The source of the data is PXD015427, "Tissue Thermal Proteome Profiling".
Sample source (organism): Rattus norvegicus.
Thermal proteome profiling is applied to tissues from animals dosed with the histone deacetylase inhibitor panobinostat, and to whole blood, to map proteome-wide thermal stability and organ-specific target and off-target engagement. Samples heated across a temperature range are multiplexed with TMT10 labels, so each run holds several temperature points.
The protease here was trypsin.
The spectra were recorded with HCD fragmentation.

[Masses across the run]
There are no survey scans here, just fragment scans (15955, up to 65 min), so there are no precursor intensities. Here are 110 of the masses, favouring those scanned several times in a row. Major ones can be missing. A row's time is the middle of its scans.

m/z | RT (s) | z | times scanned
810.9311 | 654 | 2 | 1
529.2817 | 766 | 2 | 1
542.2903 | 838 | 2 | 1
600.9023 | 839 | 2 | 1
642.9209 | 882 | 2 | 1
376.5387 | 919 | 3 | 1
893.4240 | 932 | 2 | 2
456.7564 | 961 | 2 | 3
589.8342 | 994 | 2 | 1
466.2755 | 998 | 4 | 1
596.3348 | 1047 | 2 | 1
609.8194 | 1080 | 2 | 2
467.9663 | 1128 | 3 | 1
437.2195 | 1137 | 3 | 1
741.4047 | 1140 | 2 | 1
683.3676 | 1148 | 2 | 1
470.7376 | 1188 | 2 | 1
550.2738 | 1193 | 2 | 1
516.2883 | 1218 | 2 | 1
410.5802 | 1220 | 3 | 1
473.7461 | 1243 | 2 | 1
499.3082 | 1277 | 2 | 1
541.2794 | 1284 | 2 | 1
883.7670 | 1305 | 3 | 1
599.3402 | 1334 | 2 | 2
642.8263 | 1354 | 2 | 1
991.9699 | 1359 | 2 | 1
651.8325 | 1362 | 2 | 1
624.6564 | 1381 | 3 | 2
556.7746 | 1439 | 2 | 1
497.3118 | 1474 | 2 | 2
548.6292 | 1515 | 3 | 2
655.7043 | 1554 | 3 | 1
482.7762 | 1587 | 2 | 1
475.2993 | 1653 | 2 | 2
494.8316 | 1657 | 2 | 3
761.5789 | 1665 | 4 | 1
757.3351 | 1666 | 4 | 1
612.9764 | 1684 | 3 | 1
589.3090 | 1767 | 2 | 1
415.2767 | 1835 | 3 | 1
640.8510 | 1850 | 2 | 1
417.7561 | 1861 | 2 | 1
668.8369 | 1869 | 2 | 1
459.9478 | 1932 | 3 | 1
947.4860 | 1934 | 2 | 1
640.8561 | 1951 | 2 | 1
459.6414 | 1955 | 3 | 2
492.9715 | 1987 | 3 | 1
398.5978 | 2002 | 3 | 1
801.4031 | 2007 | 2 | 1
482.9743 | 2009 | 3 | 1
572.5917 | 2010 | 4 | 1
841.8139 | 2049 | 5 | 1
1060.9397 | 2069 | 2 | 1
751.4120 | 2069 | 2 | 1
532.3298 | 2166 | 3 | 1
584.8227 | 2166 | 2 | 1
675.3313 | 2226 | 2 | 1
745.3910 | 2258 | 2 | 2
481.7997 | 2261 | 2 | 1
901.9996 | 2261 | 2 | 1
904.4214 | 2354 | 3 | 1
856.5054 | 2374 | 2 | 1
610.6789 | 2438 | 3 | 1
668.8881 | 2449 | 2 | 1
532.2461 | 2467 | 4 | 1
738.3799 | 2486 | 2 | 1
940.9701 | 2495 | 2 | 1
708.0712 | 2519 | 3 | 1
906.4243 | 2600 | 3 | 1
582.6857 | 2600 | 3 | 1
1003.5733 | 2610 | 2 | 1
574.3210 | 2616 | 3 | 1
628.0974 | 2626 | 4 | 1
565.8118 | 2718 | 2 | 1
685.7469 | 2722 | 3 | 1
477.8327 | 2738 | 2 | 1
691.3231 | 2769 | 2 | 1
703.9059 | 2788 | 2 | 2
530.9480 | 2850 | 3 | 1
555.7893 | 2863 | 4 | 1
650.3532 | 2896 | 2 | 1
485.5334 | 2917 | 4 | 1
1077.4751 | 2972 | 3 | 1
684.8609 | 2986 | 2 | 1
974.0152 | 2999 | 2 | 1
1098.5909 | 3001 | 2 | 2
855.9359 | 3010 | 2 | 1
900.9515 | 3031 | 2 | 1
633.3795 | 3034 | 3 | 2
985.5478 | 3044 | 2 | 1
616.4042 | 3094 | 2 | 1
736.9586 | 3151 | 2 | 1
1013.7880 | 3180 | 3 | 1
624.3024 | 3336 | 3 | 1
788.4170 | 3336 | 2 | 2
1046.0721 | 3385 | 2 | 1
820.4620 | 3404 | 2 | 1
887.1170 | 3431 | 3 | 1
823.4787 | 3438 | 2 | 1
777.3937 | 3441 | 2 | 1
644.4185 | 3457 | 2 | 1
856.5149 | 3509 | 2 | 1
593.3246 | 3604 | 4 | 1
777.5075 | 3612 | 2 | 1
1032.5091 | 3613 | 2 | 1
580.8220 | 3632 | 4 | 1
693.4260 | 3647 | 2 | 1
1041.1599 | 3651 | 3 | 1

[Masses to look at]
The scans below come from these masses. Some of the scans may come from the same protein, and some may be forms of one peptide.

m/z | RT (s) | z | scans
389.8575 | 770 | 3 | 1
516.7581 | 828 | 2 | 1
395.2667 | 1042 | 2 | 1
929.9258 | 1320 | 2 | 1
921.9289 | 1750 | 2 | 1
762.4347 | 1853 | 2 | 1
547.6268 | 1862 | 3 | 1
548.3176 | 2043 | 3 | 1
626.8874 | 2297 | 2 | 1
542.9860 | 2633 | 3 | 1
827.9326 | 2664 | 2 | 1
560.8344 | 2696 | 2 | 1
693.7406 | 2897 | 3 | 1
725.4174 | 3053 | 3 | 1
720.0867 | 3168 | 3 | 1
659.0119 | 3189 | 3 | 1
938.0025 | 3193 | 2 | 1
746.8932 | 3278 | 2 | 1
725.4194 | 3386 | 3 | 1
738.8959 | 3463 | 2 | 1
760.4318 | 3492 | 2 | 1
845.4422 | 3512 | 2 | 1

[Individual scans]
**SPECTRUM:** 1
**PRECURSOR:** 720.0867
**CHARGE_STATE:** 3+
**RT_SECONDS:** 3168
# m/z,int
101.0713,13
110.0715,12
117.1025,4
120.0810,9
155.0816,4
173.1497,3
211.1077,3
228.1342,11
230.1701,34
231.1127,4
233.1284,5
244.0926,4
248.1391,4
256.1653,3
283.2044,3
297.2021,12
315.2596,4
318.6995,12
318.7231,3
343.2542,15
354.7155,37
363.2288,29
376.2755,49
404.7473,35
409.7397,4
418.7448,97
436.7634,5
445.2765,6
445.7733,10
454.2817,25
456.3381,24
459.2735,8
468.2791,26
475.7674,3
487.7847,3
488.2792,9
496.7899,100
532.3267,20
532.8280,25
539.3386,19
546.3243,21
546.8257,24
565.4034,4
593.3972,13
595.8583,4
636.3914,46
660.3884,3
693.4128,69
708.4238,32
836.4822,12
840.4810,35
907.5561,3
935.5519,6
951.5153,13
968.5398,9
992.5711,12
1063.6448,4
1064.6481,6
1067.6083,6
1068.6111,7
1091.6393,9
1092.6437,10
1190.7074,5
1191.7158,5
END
Possible identities:
- [+229.1629]-LLHDQVGVVQFGPYK[+229.1629] (very high)
Fragment assignments: 376.2755 (y1+) | 539.3386 (y2+) | 636.3914 (y3+) | 318.6995 (y3++) | 693.4128 (y4+) | 840.4810 (y5+) | 968.5398 (y6+) | 1067.6083 (y7+) | 343.2542 (b1+) | 456.3381 (b2+) | 593.3972 (b3+) | 297.2021 (b3++) | 708.4238 (b4+) | 354.7155 (b4++) | 836.4822 (b5+) | 418.7448 (b5++) | 935.5519 (b6+) | 468.2791 (b6++) | 992.5711 (b7+) | 496.7899 (b7++) | 1091.6393 (b8+) | 546.3243 (b8++) | 1190.7074 (b9+) | 595.8583 (b9++) | 951.5153 (y6-NH3+) | 409.7397 (b5-H2O++) | 459.2735 (b6-H2O++) | 487.7847 (b7-H2O++) | 488.2792 (b7-NH3++) | 315.2596 (a1+) | 565.4034 (a3+) | 907.5561 (a6+) | 1063.6448 (a8+) | 155.0816 (internal GP) | 228.1342 (internal QV) | 244.0926 (internal DQ) | 256.1653 (internal VGV) | 101.0713 (imm Q) | 110.0715 (imm H) | 120.0810 (imm F) | 230.1701 (whole tag) | 546.8257 (b8++ isotope) | 1064.6481 (a8+ isotope) | 1068.6111 (y7+ isotope) | 1092.6437 (b8+ isotope) | 1191.7158 (b9+ isotope)

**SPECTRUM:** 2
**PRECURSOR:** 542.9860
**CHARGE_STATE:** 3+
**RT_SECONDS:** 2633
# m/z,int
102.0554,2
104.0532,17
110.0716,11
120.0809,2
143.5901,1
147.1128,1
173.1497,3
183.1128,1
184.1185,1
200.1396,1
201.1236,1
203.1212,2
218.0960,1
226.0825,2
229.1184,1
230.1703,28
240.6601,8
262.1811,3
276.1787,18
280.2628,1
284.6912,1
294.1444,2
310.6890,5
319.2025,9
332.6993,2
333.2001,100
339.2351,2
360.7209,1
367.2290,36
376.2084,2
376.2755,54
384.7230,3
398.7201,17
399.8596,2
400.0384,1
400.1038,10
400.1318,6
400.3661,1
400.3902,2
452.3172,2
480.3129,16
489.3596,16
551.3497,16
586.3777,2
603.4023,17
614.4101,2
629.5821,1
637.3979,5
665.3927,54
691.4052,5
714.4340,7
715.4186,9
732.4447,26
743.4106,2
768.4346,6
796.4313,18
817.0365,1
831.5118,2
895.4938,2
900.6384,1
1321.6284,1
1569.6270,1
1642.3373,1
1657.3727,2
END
Possible identities:
- [+229.1629]-HIANMVENLK[+229.1629] (very high)
Fragment assignments: 376.2755 (y1+) | 489.3596 (y2+) | 603.4023 (y3+) | 732.4447 (y4+) | 831.5118 (y5+) | 367.2290 (b1+) | 184.1185 (b1++) | 480.3129 (b2+) | 240.6601 (b2++) | 551.3497 (b3+) | 276.1787 (b3++) | 665.3927 (b4+) | 333.2001 (b4++) | 796.4313 (b5+) | 398.7201 (b5++) | 895.4938 (b6+) | 586.3777 (y3-NH3+) | 714.4340 (y4-H2O+) | 715.4186 (y4-NH3+) | 339.2351 (a1+) | 452.3172 (a2+) | 637.3979 (a4+) | 768.4346 (a5+) | 201.1236 (internal VE-CO) | 229.1184 (internal VE) | 102.0554 (imm E) | 104.0532 (imm M) | 110.0716 (imm H) | 230.1703 (whole tag)

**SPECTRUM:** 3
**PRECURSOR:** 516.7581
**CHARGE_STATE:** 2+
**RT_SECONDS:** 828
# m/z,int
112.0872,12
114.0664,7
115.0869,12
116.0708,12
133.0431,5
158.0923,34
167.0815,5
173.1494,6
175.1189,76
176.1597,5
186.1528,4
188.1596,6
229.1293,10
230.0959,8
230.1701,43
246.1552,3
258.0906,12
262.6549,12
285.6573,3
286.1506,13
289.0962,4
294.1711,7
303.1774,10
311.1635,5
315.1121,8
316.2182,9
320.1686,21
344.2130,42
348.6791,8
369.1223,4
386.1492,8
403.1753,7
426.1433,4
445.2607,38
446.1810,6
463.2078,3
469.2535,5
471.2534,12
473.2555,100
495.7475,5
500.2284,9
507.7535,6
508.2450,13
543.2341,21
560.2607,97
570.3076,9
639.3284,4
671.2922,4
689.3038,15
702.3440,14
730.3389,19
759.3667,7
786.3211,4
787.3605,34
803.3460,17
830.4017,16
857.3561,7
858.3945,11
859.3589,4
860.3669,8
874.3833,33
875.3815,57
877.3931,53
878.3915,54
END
Possible identities:
- [+229.1629]-NEPC[+57.0215]GAR (very high)
Fragment assignments: 175.1189 (y1+) | 246.1552 (y2+) | 303.1774 (y3+) | 463.2078 (y4+) | 560.2607 (y5+) | 689.3038 (y6+) | 344.2130 (b1+) | 473.2555 (b2+) | 570.3076 (b3+) | 730.3389 (b4+) | 787.3605 (b5+) | 858.3945 (b6+) | 158.0923 (y1-NH3+) | 229.1293 (y2-NH3+) | 286.1506 (y3-NH3+) | 446.1810 (y4-NH3+) | 543.2341 (y5-NH3+) | 671.2922 (y6-H2O+) | 316.2182 (a1+) | 445.2607 (a2+) | 702.3440 (a4+) | 759.3667 (a5+) | 830.4017 (a6+) | 507.7535 (parent-H2O++) | 508.2450 (parent-NH3++) | 230.0959 (internal PC[+57.0215]-CO) | 258.0906 (internal PC[+57.0215]) | 289.0962 (internal C[+57.0215]GA) | 315.1121 (internal PC[+57.0215]G) | 386.1492 (internal PC[+57.0215]GA) | 112.0872 (imm R-NH3) | 133.0431 (imm C(cam)) | 230.1701 (whole tag)

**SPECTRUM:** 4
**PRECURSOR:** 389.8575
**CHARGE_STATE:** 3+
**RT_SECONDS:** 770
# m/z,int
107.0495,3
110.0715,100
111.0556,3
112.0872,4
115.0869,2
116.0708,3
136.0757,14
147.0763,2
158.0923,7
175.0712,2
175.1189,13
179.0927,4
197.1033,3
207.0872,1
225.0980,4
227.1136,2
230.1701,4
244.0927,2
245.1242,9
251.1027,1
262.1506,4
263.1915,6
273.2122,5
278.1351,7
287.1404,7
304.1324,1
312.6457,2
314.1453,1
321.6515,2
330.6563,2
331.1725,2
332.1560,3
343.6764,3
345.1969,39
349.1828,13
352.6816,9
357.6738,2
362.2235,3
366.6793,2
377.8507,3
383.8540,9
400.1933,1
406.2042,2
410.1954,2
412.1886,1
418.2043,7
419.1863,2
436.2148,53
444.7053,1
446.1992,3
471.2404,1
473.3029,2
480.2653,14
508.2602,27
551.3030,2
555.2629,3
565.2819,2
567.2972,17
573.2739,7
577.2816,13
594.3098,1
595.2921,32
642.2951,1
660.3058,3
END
Possible identities:
- [+229.1629]-DYSHSSSR (very high)
Fragment assignments: 175.1189 (y1+) | 262.1506 (y2+) | 349.1828 (y3+) | 436.2148 (y4+) | 573.2739 (y5+) | 287.1404 (y5++) | 660.3058 (y6+) | 330.6563 (y6++) | 412.1886 (y7++) | 345.1969 (b1+) | 508.2602 (b2+) | 595.2921 (b3+) | 366.6793 (b4++) | 410.1954 (b5++) | 158.0923 (y1-NH3+) | 245.1242 (y2-NH3+) | 331.1725 (y3-H2O+) | 332.1560 (y3-NH3+) | 418.2043 (y4-H2O+) | 419.1863 (y4-NH3+) | 555.2629 (y5-H2O+) | 278.1351 (y5-H2O++) | 642.2951 (y6-H2O+) | 321.6515 (y6-H2O++) | 577.2816 (b3-H2O+) | 357.6738 (b4-H2O++) | 444.7053 (b6-H2O++) | 480.2653 (a2+) | 567.2972 (a3+) | 383.8540 (parent-H2O+++) | 147.0763 (internal SS-CO) | 175.0712 (internal SS) | 197.1033 (internal SH-CO) | 207.0872 (internal SH-H2O) | 225.0980 (internal SH) | 251.1027 (internal YS) | 110.0715 (imm H) | 112.0872 (imm R-NH3) | 136.0757 (imm Y) | 230.1701 (whole tag)

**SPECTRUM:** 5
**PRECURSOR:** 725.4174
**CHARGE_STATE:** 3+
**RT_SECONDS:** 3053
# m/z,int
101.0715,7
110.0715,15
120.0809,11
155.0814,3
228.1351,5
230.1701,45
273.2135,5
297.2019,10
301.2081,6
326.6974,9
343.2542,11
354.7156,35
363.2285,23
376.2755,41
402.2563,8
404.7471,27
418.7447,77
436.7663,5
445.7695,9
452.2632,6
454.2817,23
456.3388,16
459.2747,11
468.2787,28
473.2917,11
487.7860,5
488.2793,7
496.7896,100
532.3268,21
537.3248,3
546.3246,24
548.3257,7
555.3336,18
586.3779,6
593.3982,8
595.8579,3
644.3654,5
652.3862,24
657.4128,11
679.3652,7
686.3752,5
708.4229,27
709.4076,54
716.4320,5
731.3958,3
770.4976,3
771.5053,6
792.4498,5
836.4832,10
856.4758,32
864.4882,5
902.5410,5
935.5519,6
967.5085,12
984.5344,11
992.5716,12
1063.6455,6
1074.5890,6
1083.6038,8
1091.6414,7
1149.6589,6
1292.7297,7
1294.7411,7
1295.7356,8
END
Possible identities: no confident match

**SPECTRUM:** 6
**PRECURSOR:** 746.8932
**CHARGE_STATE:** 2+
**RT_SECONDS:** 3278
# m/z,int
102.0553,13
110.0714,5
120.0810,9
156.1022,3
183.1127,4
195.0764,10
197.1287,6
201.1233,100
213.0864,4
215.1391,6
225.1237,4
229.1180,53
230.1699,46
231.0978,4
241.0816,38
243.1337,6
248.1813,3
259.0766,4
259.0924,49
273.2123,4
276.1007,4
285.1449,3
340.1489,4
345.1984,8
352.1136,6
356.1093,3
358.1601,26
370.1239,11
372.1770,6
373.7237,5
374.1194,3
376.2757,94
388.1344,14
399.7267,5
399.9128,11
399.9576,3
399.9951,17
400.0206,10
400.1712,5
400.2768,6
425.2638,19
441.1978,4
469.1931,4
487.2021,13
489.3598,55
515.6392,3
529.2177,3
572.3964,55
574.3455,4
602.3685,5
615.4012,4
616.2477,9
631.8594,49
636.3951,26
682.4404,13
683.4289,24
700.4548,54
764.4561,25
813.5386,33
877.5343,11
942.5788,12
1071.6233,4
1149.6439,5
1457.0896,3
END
Possible identities:
- DLEEEIQM[+15.9949]LK[+229.1629] (very high)
Fragment assignments: 376.2757 (y1+) | 489.3598 (y2+) | 636.3951 (y3+) | 764.4561 (y4+) | 877.5343 (y5+) | 229.1180 (b2+) | 358.1601 (b3+) | 487.2021 (b4+) | 616.2477 (b5+) | 572.3964 (y3-CH4SO+) | 700.4548 (y4-CH4SO+) | 813.5386 (y5-CH4SO+) | 942.5788 (y6-CH4SO+) | 1071.6233 (y7-CH4SO+) | 340.1489 (b3-H2O+) | 469.1931 (b4-H2O+) | 201.1233 (a2+) | 370.1239 (internal EEE-H2O) | 372.1770 (internal LEE) | 388.1344 (internal EEE) | 102.0553 (imm E) | 230.1699 (whole tag)

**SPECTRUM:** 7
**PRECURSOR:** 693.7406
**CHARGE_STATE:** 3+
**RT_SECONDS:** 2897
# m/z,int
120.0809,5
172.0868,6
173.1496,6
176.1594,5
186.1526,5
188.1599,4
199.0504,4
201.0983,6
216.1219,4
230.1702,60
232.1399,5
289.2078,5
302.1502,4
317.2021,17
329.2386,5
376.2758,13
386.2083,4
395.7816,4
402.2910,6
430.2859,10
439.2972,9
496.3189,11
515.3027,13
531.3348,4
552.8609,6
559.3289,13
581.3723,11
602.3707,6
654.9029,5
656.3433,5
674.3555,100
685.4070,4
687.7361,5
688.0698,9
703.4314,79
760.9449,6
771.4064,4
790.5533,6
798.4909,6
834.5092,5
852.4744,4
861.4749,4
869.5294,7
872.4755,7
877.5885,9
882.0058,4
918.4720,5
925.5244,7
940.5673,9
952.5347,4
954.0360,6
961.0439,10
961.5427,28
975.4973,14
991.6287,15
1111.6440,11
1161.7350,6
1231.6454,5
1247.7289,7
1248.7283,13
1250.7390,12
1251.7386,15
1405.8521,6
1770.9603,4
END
Possible identities:
- [+229.1629]-SLEDPFGINSGK[+229.1629]K[+229.1629] (very high)
Fragment assignments: 376.2758 (y1+) | 790.5533 (y3+) | 395.7816 (y3++) | 877.5885 (y4+) | 439.2972 (y4++) | 991.6287 (y5+) | 496.3189 (y5++) | 552.8609 (y6++) | 1161.7350 (y7+) | 581.3723 (y7++) | 654.9029 (y8++) | 1405.8521 (y9+) | 703.4314 (y9++) | 760.9449 (y10++) | 882.0058 (y12++) | 317.2021 (b1+) | 430.2859 (b2+) | 559.3289 (b3+) | 674.3555 (b4+) | 771.4064 (b5+) | 918.4720 (b6+) | 975.4973 (b7+) | 852.4744 (b12++) | 656.3433 (b4-H2O+) | 289.2078 (a1+) | 402.2910 (a2+) | 531.3348 (a3+) | 687.7361 (parent-H2O+++) | 688.0698 (parent-NH3+++) | 302.1502 (internal PFG) | 120.0809 (imm F) | 230.1702 (whole tag)

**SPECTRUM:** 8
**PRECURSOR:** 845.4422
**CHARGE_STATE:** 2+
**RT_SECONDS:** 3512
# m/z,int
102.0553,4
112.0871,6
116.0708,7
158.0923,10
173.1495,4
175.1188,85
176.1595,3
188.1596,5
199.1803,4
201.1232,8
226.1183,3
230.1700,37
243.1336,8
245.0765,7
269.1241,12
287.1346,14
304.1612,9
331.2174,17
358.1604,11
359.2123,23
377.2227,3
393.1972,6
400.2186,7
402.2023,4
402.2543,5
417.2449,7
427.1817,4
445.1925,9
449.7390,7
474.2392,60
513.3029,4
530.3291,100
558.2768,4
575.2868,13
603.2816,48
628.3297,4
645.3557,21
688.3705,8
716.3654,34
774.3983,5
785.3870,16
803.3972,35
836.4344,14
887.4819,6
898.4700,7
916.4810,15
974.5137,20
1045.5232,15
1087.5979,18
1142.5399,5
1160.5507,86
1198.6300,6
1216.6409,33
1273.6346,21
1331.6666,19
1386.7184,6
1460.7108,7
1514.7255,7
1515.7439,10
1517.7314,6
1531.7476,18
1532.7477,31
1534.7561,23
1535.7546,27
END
Possible identities:
- [+229.1629]-EDEISLEDLIER (very high)
Fragment assignments: 175.1188 (y1+) | 304.1612 (y2+) | 417.2449 (y3+) | 530.3291 (y4+) | 645.3557 (y5+) | 774.3983 (y6+) | 887.4819 (y7+) | 974.5137 (y8+) | 1087.5979 (y9+) | 1216.6409 (y10+) | 1331.6666 (y11+) | 359.2123 (b1+) | 474.2392 (b2+) | 603.2816 (b3+) | 716.3654 (b4+) | 803.3972 (b5+) | 916.4810 (b6+) | 1045.5232 (b7+) | 1160.5507 (b8+) | 1273.6346 (b9+) | 1386.7184 (b10+) | 158.0923 (y1-NH3+) | 287.1346 (y2-NH3+) | 400.2186 (y3-NH3+) | 513.3029 (y4-NH3+) | 628.3297 (y5-NH3+) | 1198.6300 (y10-H2O+) | 785.3870 (b5-H2O+) | 898.4700 (b6-H2O+) | 1142.5399 (b8-H2O+) | 331.2174 (a1+) | 575.2868 (a3+) | 688.3705 (a4+) | 836.4344 (parent-H2O++) | 201.1232 (internal IS) | 243.1336 (internal EI) | 245.0765 (internal DE) | 358.1604 (internal DEI) | 445.1925 (internal DEIS) | 102.0553 (imm E) | 112.0871 (imm R-NH3) | 230.1700 (whole tag)

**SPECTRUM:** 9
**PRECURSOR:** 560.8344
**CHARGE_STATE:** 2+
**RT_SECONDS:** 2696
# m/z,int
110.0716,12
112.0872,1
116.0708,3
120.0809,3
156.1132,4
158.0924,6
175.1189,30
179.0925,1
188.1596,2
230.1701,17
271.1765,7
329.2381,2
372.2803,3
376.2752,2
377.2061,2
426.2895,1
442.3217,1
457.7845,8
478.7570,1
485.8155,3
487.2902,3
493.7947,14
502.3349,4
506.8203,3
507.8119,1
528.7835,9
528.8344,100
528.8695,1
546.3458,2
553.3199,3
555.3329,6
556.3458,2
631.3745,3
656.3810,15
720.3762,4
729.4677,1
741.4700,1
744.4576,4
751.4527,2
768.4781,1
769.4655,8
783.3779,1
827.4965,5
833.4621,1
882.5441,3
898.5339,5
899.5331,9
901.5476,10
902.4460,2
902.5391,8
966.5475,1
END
Possible identities:
- [+229.1629]-M[+15.9949]LETILR (very high)
Fragment assignments: 175.1189 (y1+) | 502.3349 (y4+) | 631.3745 (y5+) | 744.4576 (y6+) | 377.2061 (b1+) | 720.3762 (b4+) | 833.4621 (b5+) | 158.0924 (y1-NH3+) | 271.1765 (y2-NH3+) | 426.2895 (b2-CH4SO+) | 555.3329 (b3-CH4SO+) | 656.3810 (b4-CH4SO+) | 769.4655 (b5-CH4SO+) | 882.5441 (b6-CH4SO+) | 528.8344 (parent-CH4SO++) | 112.0872 (imm R-NH3) | 230.1701 (whole tag)

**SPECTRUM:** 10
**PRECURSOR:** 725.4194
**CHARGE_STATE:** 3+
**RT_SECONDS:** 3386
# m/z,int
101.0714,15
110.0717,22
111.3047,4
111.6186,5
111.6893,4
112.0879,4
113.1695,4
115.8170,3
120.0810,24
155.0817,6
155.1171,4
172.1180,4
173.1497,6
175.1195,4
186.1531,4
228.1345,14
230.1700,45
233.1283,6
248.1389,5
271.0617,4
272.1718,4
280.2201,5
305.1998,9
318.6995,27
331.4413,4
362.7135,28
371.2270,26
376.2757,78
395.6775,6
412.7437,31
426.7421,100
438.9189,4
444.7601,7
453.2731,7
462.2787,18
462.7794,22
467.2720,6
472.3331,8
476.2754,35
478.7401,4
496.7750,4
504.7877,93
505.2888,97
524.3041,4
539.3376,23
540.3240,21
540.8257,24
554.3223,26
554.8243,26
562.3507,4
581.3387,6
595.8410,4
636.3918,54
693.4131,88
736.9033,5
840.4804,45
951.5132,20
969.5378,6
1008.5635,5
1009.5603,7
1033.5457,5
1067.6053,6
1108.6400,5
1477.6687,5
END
Possible identities:
- [+229.1629]-LLH[+15.9949]DQVGVVQFGPYK[+229.1629] (very low)
Fragment assignments: 376.2757 (y1+) | 539.3376 (y2+) | 636.3918 (y3+) | 318.6995 (y3++) | 693.4131 (y4+) | 840.4804 (y5+) | 1067.6053 (y7+) | 305.1998 (b3++) | 362.7135 (b4++) | 426.7421 (b5++) | 476.2754 (b6++) | 1008.5635 (b7+) | 504.7877 (b7++) | 554.3223 (b8++) | 951.5132 (y6-NH3+) | 467.2720 (b6-H2O++) | 155.0817 (internal GP) | 228.1345 (internal QV) | 101.0714 (imm Q) | 110.0717 (imm H) | 120.0810 (imm F) | 230.1700 (whole tag) | 505.2888 (b7++ isotope) | 554.8243 (b8++ isotope)

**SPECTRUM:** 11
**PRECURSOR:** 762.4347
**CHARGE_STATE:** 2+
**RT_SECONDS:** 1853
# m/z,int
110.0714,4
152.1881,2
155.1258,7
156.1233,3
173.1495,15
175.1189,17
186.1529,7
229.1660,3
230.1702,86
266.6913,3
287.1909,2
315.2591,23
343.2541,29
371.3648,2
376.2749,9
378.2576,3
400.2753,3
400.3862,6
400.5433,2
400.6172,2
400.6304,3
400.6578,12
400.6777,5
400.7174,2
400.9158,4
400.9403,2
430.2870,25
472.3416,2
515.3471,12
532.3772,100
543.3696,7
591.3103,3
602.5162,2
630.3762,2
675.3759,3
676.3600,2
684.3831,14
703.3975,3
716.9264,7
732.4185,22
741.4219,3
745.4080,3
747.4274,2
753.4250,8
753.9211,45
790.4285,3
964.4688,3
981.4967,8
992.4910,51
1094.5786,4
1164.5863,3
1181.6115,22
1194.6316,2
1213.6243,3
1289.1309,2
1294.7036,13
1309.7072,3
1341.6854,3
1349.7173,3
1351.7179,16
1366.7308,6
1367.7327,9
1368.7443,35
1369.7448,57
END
Possible identities:
- [+229.1629]-ISIC[+57.0215]SSDK[+229.1629]R (very high)
Fragment assignments: 175.1189 (y1+) | 532.3772 (y2+) | 981.4967 (y6+) | 1094.5786 (y7+) | 1181.6115 (y8+) | 591.3103 (y8++) | 343.2541 (b1+) | 430.2870 (b2+) | 543.3696 (b3+) | 703.3975 (b4+) | 790.4285 (b5+) | 992.4910 (b7+) | 675.3759 (b8++) | 515.3471 (y2-NH3+) | 630.3762 (y3-NH3+) | 964.4688 (y6-NH3+) | 1164.5863 (y8-NH3+) | 315.2591 (a1+) | 753.4250 (parent-H2O++) | 753.9211 (parent-NH3++) | 230.1702 (whole tag)

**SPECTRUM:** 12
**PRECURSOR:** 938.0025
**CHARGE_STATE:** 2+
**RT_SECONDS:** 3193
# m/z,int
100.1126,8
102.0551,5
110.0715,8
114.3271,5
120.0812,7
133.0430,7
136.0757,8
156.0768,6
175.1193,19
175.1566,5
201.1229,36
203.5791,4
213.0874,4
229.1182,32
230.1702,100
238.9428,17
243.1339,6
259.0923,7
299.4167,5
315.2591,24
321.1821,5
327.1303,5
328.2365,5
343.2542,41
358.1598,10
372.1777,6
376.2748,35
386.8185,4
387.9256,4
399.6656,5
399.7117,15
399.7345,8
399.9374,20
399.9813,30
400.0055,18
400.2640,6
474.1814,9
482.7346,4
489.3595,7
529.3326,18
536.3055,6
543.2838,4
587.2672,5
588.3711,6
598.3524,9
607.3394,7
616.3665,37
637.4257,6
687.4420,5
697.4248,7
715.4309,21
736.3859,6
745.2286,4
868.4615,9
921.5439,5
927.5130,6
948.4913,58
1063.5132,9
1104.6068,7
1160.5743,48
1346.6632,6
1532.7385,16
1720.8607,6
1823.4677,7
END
Possible identities:
- [+229.1629]-IWSVPN[+0.9840]TSC[+57.0215]VQVVR (very high)
Fragment assignments: 175.1193 (y1+) | 948.4913 (y8+) | 1063.5132 (y9+) | 1160.5743 (y10+) | 1346.6632 (y12+) | 1532.7385 (y13+) | 343.2542 (b1+) | 529.3326 (b2+) | 616.3665 (b3+) | 715.4309 (b4+) | 927.5130 (b6+) | 598.3524 (b3-H2O+) | 697.4248 (b4-H2O+) | 315.2591 (a1+) | 588.3711 (a3+) | 687.4420 (a4+) | 133.0430 (imm C(cam)) | 230.1702 (whole tag)

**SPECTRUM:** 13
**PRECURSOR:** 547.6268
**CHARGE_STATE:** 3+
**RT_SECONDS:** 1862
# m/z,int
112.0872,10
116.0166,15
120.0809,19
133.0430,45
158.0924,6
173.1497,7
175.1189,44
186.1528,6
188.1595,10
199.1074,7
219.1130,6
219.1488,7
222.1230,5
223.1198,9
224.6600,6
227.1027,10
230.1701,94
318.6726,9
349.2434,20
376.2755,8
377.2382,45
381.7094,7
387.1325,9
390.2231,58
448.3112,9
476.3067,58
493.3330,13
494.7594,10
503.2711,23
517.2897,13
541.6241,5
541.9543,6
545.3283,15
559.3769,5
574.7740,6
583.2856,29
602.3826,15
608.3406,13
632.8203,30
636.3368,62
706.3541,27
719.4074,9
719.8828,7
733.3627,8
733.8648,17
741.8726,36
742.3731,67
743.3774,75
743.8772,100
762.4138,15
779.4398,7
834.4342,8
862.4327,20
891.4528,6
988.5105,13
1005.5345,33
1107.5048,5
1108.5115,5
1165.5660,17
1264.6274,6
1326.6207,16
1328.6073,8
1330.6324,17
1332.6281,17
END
Possible identities:
- [+229.1629]-FVC[+57.0215]PEC[+57.0215]SK[+229.1629]R (very high)
Fragment assignments: 175.1189 (y1+) | 779.4398 (y4+) | 390.2231 (y4++) | 1005.5345 (y6+) | 503.2711 (y6++) | 1165.5660 (y7+) | 583.2856 (y7++) | 1264.6274 (y8+) | 632.8203 (y8++) | 377.2382 (b1+) | 476.3067 (b2+) | 636.3368 (b3+) | 862.4327 (b5+) | 158.0924 (y1-NH3+) | 602.3826 (y3-NH3+) | 762.4138 (y4-NH3+) | 381.7094 (y4-NH3++) | 891.4528 (y5-NH3+) | 988.5105 (y6-NH3+) | 494.7594 (y6-NH3++) | 574.7740 (y7-NH3++) | 349.2434 (a1+) | 448.3112 (a2+) | 608.3406 (a3+) | 834.4342 (a5+) | 541.6241 (parent-H2O+++) | 541.9543 (parent-NH3+++) | 199.1074 (internal PE-CO) | 227.1027 (internal PE) | 387.1325 (internal C[+57.0215]PE) | 112.0872 (imm R-NH3) | 120.0809 (imm F) | 133.0430 (imm C(cam)) | 230.1701 (whole tag)

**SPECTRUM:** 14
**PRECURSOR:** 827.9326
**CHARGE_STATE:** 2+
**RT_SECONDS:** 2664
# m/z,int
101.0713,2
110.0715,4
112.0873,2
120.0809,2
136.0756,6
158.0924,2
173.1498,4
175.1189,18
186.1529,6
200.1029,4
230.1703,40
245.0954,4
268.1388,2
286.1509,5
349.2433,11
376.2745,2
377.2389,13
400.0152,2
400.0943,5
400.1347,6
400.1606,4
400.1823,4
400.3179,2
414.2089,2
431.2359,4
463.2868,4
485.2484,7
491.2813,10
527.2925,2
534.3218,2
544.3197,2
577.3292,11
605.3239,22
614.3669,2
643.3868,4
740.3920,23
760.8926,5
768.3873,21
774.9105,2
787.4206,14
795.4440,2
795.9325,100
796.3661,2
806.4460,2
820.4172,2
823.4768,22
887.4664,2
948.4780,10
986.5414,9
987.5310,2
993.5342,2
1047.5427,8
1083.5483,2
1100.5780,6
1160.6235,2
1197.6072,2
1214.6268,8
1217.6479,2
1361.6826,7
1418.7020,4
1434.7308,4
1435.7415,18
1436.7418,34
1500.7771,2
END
Possible identities:
- [+229.1629]-FNNYPM[+15.9949]VLGAQR (very high)
Fragment assignments: 175.1189 (y1+) | 431.2359 (y4+) | 544.3197 (y5+) | 643.3868 (y6+) | 377.2389 (b1+) | 491.2813 (b2+) | 605.3239 (b3+) | 768.3873 (b4+) | 158.0924 (y1-NH3+) | 286.1509 (y2-NH3+) | 414.2089 (y4-NH3+) | 527.2925 (y5-NH3+) | 823.4768 (y8-CH4SO+) | 986.5414 (y9-CH4SO+) | 1100.5780 (y10-CH4SO+) | 1214.6268 (y11-CH4SO+) | 948.4780 (b6-CH4SO+) | 1047.5427 (b7-CH4SO+) | 1160.6235 (b8-CH4SO+) | 1217.6479 (b9-CH4SO+) | 349.2433 (a1+) | 463.2868 (a2+) | 577.3292 (a3+) | 740.3920 (a4+) | 795.9325 (parent-CH4SO++) | 101.0713 (imm Q) | 112.0873 (imm R-NH3) | 120.0809 (imm F) | 136.0756 (imm Y) | 230.1703 (whole tag)

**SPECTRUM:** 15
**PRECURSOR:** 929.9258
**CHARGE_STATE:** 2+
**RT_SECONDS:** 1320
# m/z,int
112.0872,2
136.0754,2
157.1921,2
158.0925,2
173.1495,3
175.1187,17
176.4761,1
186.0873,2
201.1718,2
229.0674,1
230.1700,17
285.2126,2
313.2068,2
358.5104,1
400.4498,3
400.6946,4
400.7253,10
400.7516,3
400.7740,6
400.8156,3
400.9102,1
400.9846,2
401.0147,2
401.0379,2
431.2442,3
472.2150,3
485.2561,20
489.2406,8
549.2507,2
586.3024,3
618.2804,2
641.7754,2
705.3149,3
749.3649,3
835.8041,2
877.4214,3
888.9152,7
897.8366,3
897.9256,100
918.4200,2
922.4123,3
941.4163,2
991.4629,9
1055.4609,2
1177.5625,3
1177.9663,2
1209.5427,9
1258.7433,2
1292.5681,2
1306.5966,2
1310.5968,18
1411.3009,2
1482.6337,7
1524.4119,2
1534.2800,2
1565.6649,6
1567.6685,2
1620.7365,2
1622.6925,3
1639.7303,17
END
Possible identities:
- [+229.1629]-M[+15.9949]GDTYQNVSENAER (very high)
Fragment assignments: 175.1187 (y1+) | 489.2406 (y4+) | 618.2804 (y5+) | 705.3149 (y6+) | 918.4200 (y8+) | 1209.5427 (y10+) | 1310.5968 (y11+) | 1482.6337 (y13+) | 549.2507 (b3+) | 941.4163 (b6+) | 1055.4609 (b7+) | 158.0925 (y1-NH3+) | 472.2150 (y4-NH3+) | 1292.5681 (y11-H2O+) | 485.2561 (b3-CH4SO+) | 586.3024 (b4-CH4SO+) | 749.3649 (b5-CH4SO+) | 877.4214 (b6-CH4SO+) | 991.4629 (b7-CH4SO+) | 1177.5625 (b9-CH4SO+) | 1306.5966 (b10-CH4SO+) | 897.9256 (parent-CH4SO++) | 112.0872 (imm R-NH3) | 136.0754 (imm Y) | 230.1700 (whole tag)

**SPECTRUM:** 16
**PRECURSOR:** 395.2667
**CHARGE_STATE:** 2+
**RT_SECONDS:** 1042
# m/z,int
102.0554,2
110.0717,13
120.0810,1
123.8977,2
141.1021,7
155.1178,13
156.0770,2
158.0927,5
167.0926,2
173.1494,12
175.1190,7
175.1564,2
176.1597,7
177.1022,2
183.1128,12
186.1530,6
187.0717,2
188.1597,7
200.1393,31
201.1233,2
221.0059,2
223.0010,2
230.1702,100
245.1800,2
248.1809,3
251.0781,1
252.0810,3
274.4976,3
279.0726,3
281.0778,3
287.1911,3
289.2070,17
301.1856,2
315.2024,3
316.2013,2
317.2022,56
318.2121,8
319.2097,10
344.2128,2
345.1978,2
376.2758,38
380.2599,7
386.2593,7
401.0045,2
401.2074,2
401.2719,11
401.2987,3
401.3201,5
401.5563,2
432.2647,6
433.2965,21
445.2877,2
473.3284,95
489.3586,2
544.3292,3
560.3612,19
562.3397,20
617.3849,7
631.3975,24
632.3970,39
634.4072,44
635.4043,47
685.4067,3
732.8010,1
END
Possible identities: no peptide assigned

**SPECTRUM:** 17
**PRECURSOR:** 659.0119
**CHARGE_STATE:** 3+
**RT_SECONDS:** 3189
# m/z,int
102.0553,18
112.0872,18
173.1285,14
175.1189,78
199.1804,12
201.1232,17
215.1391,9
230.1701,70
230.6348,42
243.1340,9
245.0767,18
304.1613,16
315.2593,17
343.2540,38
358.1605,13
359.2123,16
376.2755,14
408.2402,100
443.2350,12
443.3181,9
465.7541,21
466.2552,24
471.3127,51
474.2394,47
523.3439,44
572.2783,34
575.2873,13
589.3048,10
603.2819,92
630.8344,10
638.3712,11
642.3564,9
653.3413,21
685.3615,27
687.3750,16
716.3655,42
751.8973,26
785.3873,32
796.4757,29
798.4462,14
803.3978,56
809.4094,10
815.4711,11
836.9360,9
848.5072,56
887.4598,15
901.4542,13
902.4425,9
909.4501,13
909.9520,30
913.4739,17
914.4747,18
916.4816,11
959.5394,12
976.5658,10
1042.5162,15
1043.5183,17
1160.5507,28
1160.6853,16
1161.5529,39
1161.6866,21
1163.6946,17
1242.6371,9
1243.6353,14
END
Against scan 8, this peptide measures about 285.14 Da heavier. Shared peaks include scan 8's b2+, b3+, b4+, b5+, b6+, b8+, y1+ and y2+. Shifted by that mass: scan 8's y4+ to 815.4711 (y6+ here).
Possible identities:
- [+229.1629]-EDEISLEDLIERER (very high)
Fragment assignments: 175.1189 (y1+) | 304.1613 (y2+) | 230.6348 (y3++) | 589.3048 (y4+) | 815.4711 (y6+) | 408.2402 (y6++) | 465.7541 (y7++) | 359.2123 (b1+) | 474.2394 (b2+) | 603.2819 (b3+) | 716.3655 (b4+) | 803.3978 (b5+) | 916.4816 (b6+) | 1160.5507 (b8+) | 443.2350 (y3-NH3+) | 572.2783 (y4-NH3+) | 685.3615 (y5-NH3+) | 798.4462 (y6-NH3+) | 913.4739 (y7-NH3+) | 1042.5162 (y8-NH3+) | 1242.6371 (y10-NH3+) | 785.3873 (b5-H2O+) | 575.2873 (a3+) | 653.3413 (parent-NH3+++) | 173.1285 (internal IS-CO) | 201.1232 (internal IS) | 215.1391 (internal EI-CO) | 243.1340 (internal EI) | 245.0767 (internal DE) | 358.1605 (internal DEI) | 102.0553 (imm E) | 112.0872 (imm R-NH3) | 230.1701 (whole tag) | 466.2552 (y7++ isotope) | 914.4747 (y7-NH3+ isotope) | 1043.5183 (y8-NH3+ isotope) | 1161.5529 (b8+ isotope)

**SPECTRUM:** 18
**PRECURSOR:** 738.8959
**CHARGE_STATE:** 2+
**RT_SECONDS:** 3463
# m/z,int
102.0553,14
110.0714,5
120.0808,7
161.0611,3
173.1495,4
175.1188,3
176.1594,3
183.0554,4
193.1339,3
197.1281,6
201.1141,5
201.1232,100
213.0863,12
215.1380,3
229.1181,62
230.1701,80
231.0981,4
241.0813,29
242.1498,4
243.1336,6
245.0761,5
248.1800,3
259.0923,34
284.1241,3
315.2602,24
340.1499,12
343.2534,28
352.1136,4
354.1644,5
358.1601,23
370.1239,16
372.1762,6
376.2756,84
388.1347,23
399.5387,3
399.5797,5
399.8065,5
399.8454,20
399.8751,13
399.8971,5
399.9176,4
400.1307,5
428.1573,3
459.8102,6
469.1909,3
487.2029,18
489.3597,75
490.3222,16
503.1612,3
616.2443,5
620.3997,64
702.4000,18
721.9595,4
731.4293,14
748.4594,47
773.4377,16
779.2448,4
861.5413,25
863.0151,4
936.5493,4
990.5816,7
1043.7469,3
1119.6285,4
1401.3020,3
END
Compared with scan 6, this peptide measures about 15.99 Da lighter. Shared peaks include scan 6's b2+, b3+, b4+, b5+, y1+ and y2+. Moved by the same mass: scan 6's y3+ to 620.3997, y4+ to 748.4594, y5+ to 861.5413.
Possible identities:
- DLEEEIQMLK[+229.1629] (very high)
Fragment assignments: 376.2756 (y1+) | 489.3597 (y2+) | 620.3997 (y3+) | 748.4594 (y4+) | 861.5413 (y5+) | 990.5816 (y6+) | 1119.6285 (y7+) | 229.1181 (b2+) | 358.1601 (b3+) | 487.2029 (b4+) | 616.2443 (b5+) | 731.4293 (y4-NH3+) | 340.1499 (b3-H2O+) | 469.1909 (b4-H2O+) | 201.1232 (a2+) | 215.1380 (internal LE-CO) | 231.0981 (internal EE-CO) | 241.0813 (internal EE-H2O) | 242.1498 (internal IQ) | 243.1336 (internal LE) | 259.0923 (internal EE) | 354.1644 (internal LEE-H2O) | 370.1239 (internal EEE-H2O) | 372.1762 (internal LEE) | 388.1347 (internal EEE) | 102.0553 (imm E) | 230.1701 (whole tag)

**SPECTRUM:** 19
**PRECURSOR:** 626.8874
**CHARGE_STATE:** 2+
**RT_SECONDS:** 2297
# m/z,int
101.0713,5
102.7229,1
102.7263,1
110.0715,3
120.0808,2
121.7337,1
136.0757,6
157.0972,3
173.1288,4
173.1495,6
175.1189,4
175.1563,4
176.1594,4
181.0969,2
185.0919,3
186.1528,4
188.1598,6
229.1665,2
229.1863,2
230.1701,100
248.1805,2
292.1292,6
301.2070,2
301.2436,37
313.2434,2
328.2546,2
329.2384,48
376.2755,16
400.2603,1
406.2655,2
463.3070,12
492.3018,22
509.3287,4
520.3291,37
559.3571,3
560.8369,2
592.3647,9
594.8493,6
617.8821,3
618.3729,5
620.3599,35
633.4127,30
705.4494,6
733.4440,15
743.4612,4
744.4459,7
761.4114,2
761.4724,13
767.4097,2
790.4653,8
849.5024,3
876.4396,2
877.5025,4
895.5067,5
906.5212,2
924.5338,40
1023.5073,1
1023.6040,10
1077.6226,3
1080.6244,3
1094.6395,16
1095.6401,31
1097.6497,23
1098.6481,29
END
Possible identities:
- [+229.1629]-VYQLGSK[+229.1629] (very high)
Fragment assignments: 376.2755 (y1+) | 463.3070 (y2+) | 520.3291 (y3+) | 633.4127 (y4+) | 761.4724 (y5+) | 924.5338 (y6+) | 329.2384 (b1+) | 492.3018 (b2+) | 620.3599 (b3+) | 733.4440 (b4+) | 790.4653 (b5+) | 877.5025 (b6+) | 743.4612 (y5-H2O+) | 744.4459 (y5-NH3+) | 906.5212 (y6-H2O+) | 301.2436 (a1+) | 592.3647 (a3+) | 705.4494 (a4+) | 849.5024 (a6+) | 617.8821 (parent-H2O++) | 618.3729 (parent-NH3++) | 292.1292 (internal YQ) | 101.0713 (imm Q) | 136.0757 (imm Y) | 230.1701 (whole tag)

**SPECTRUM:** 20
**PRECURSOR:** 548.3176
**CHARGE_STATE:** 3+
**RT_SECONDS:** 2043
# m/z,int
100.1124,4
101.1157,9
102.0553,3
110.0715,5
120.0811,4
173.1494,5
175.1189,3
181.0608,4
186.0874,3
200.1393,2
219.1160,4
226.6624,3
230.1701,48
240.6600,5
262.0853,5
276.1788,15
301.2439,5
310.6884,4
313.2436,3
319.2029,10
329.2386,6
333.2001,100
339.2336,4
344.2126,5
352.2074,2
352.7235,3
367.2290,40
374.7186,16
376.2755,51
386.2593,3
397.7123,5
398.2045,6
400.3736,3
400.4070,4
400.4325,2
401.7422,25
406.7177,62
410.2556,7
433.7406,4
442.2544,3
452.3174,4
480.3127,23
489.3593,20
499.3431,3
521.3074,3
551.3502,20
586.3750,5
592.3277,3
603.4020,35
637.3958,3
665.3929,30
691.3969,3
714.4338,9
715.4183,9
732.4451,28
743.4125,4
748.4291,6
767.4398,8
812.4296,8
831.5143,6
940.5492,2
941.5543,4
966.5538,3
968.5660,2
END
Compared with scan 2, this peptide measures about 15.99 Da heavier. Shared peaks include scan 2's b3++, b4+, b4++, y1+, y2+, y3+, y4+ and y5+. Shifted by that mass, divided by the ion's charge: that scan's b5+ to 812.4296, b5++ to 406.7177.
Possible identities:
- [+229.1629]-HIANM[+15.9949]VENLK[+229.1629] (very high)
Fragment assignments: 376.2755 (y1+) | 489.3593 (y2+) | 603.4020 (y3+) | 732.4451 (y4+) | 831.5143 (y5+) | 367.2290 (b1+) | 480.3127 (b2+) | 240.6600 (b2++) | 551.3502 (b3+) | 276.1788 (b3++) | 665.3929 (b4+) | 333.2001 (b4++) | 812.4296 (b5+) | 406.7177 (b5++) | 586.3750 (y3-NH3+) | 714.4338 (y4-H2O+) | 715.4183 (y4-NH3+) | 748.4291 (b5-CH4SO+) | 397.7123 (b5-H2O++) | 398.2045 (b5-NH3++) | 339.2336 (a1+) | 452.3174 (a2+) | 637.3958 (a4+) | 186.0874 (internal AN) | 262.0853 (internal NM[+15.9949]) | 102.0553 (imm E) | 110.0715 (imm H) | 230.1701 (whole tag)

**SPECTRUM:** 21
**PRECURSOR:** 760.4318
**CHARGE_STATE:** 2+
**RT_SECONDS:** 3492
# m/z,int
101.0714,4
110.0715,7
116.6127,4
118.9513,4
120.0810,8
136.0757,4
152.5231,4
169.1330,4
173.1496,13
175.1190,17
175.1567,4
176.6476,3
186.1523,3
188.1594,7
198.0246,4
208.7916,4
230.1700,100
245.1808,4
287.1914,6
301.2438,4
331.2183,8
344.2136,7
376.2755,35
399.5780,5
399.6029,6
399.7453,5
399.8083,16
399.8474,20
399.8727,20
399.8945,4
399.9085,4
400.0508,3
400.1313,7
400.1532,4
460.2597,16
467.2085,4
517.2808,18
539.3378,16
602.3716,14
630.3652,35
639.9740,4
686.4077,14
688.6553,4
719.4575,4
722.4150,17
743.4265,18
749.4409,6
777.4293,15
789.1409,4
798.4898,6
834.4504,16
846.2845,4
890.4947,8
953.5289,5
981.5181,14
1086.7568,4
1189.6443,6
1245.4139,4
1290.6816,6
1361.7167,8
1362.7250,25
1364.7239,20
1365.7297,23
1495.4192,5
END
Possible identities:
- [+229.1629]-TEGLFGFYK[+229.1629] (very high)
Fragment assignments: 376.2755 (y1+) | 539.3378 (y2+) | 686.4077 (y3+) | 743.4265 (y4+) | 890.4947 (y5+) | 1189.6443 (y8+) | 331.2183 (b1+) | 460.2597 (b2+) | 517.2808 (b3+) | 630.3652 (b4+) | 777.4293 (b5+) | 834.4504 (b6+) | 981.5181 (b7+) | 602.3716 (a4+) | 749.4409 (a5+) | 953.5289 (a7+) | 120.0810 (imm F) | 136.0757 (imm Y) | 230.1700 (whole tag)

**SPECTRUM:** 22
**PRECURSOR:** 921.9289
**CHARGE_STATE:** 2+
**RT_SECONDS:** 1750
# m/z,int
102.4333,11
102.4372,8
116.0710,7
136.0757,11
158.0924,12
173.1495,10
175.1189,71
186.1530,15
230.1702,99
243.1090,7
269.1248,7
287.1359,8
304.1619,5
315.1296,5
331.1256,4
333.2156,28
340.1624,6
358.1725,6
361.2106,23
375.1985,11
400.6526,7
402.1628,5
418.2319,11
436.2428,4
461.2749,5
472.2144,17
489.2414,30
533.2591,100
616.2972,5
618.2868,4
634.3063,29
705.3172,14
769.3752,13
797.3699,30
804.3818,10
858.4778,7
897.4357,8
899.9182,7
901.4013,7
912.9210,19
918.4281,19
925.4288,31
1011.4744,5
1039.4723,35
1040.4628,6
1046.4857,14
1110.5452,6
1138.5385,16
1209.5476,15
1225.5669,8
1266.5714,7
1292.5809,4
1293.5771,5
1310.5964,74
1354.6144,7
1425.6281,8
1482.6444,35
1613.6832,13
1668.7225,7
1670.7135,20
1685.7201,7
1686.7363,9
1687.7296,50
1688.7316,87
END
Relative to scan 15, the neutral mass is about 15.99 Da lighter. Shared peaks include that scan's y1+, y4+, y5+, y6+, y8+, y10+, y11+ and y13+. Shifted by that mass: that scan's b3+ to 533.2591, b6+ to 925.4288, b7+ to 1039.4723.
Possible identities:
- [+229.1629]-MGDTYQNVSENAER (very high)
Fragment assignments: 175.1189 (y1+) | 304.1619 (y2+) | 375.1985 (y3+) | 489.2414 (y4+) | 618.2868 (y5+) | 705.3172 (y6+) | 804.3818 (y7+) | 918.4281 (y8+) | 1046.4857 (y9+) | 1209.5476 (y10+) | 1310.5964 (y11+) | 1425.6281 (y12+) | 1482.6444 (y13+) | 361.2106 (b1+) | 418.2319 (b2+) | 533.2591 (b3+) | 634.3063 (b4+) | 797.3699 (b5+) | 925.4288 (b6+) | 1039.4723 (b7+) | 1138.5385 (b8+) | 1225.5669 (b9+) | 1354.6144 (b10+) | 1668.7225 (b13+) | 158.0924 (y1-NH3+) | 287.1359 (y2-NH3+) | 358.1725 (y3-NH3+) | 472.2144 (y4-NH3+) | 901.4013 (y8-NH3+) | 1292.5809 (y11-H2O+) | 1293.5771 (y11-NH3+) | 616.2972 (b4-H2O+) | 333.2156 (a1+) | 769.3752 (a5+) | 897.4357 (a6+) | 1011.4744 (a7+) | 1110.5452 (a8+) | 912.9210 (parent-H2O++) | 243.1090 (internal QN) | 315.1296 (internal ENA) | 331.1256 (internal SEN) | 402.1628 (internal SENA) | 136.0757 (imm Y) | 230.1702 (whole tag)

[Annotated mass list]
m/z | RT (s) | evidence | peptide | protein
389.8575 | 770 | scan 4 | [+229.1629]-DYSHSSSR | Rbmxrtl (or a close relative)
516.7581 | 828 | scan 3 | [+229.1629]-NEPC[+57.0215]GAR | Itga1
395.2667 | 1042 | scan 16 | unknown | -
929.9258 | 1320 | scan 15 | [+229.1629]-M[+15.9949]GDTYQNVSENAER | Trim21
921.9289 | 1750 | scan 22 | [+229.1629]-MGDTYQNVSENAER | Trim21
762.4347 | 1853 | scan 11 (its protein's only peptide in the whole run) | [+229.1629]-ISIC[+57.0215]SSDK[+229.1629]R | Hdac1 (rests on one peptide)
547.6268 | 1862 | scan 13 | [+229.1629]-FVC[+57.0215]PEC[+57.0215]SK[+229.1629]R | Sp3
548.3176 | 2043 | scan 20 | [+229.1629]-HIANM[+15.9949]VENLK[+229.1629] | Trim21
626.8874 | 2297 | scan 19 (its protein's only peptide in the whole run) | [+229.1629]-VYQLGSK[+229.1629] | G4 (rests on one peptide)
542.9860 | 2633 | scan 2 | [+229.1629]-HIANMVENLK[+229.1629] | Trim21
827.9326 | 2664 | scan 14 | [+229.1629]-FNNYPM[+15.9949]VLGAQR | Trim21
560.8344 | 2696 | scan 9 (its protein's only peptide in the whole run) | [+229.1629]-M[+15.9949]LETILR | Cnot3 (rests on one peptide)
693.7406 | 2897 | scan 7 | [+229.1629]-SLEDPFGINSGK[+229.1629]K[+229.1629] | Itga1
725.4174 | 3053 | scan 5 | unknown | -
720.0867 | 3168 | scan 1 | [+229.1629]-LLHDQVGVVQFGPYK[+229.1629] | Copa
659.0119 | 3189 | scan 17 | [+229.1629]-EDEISLEDLIERER | Zc3h15
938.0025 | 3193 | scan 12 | [+229.1629]-IWSVPN[+0.9840]TSC[+57.0215]VQVVR | Prpf19
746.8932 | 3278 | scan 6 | DLEEEIQM[+15.9949]LK[+229.1629] | Erc1
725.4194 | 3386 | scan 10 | [+229.1629]-LLH[+15.9949]DQVGVVQFGPYK[+229.1629] (only a guess) | Copa, if the peptide is right
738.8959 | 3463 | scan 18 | DLEEEIQMLK[+229.1629] | Erc1
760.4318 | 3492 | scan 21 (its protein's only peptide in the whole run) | [+229.1629]-TEGLFGFYK[+229.1629] | Slc25a21 (rests on one peptide)
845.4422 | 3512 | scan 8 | [+229.1629]-EDEISLEDLIER | Zc3h15

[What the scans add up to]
- Scans 2, 14, 15, 20 and 22: 3 peptides of E3 ubiquitin-protein ligase TRIM21 (Trim21, D4ACF2). These scans cover residues 72-81 and 324-349 of its 480 residues.
- Scans 3 and 7: 2 peptides of Integrin alpha-1 (Itga1, P18614). These scans cover residues 563-569 and 1033-1045 of its 1180 residues.
- Scans 8 and 17: 2 peptides of Zinc finger CCCH domain-containing protein 15 (Zc3h15, Q6U6G5). These scans cover residues 227-240 of its 426 residues.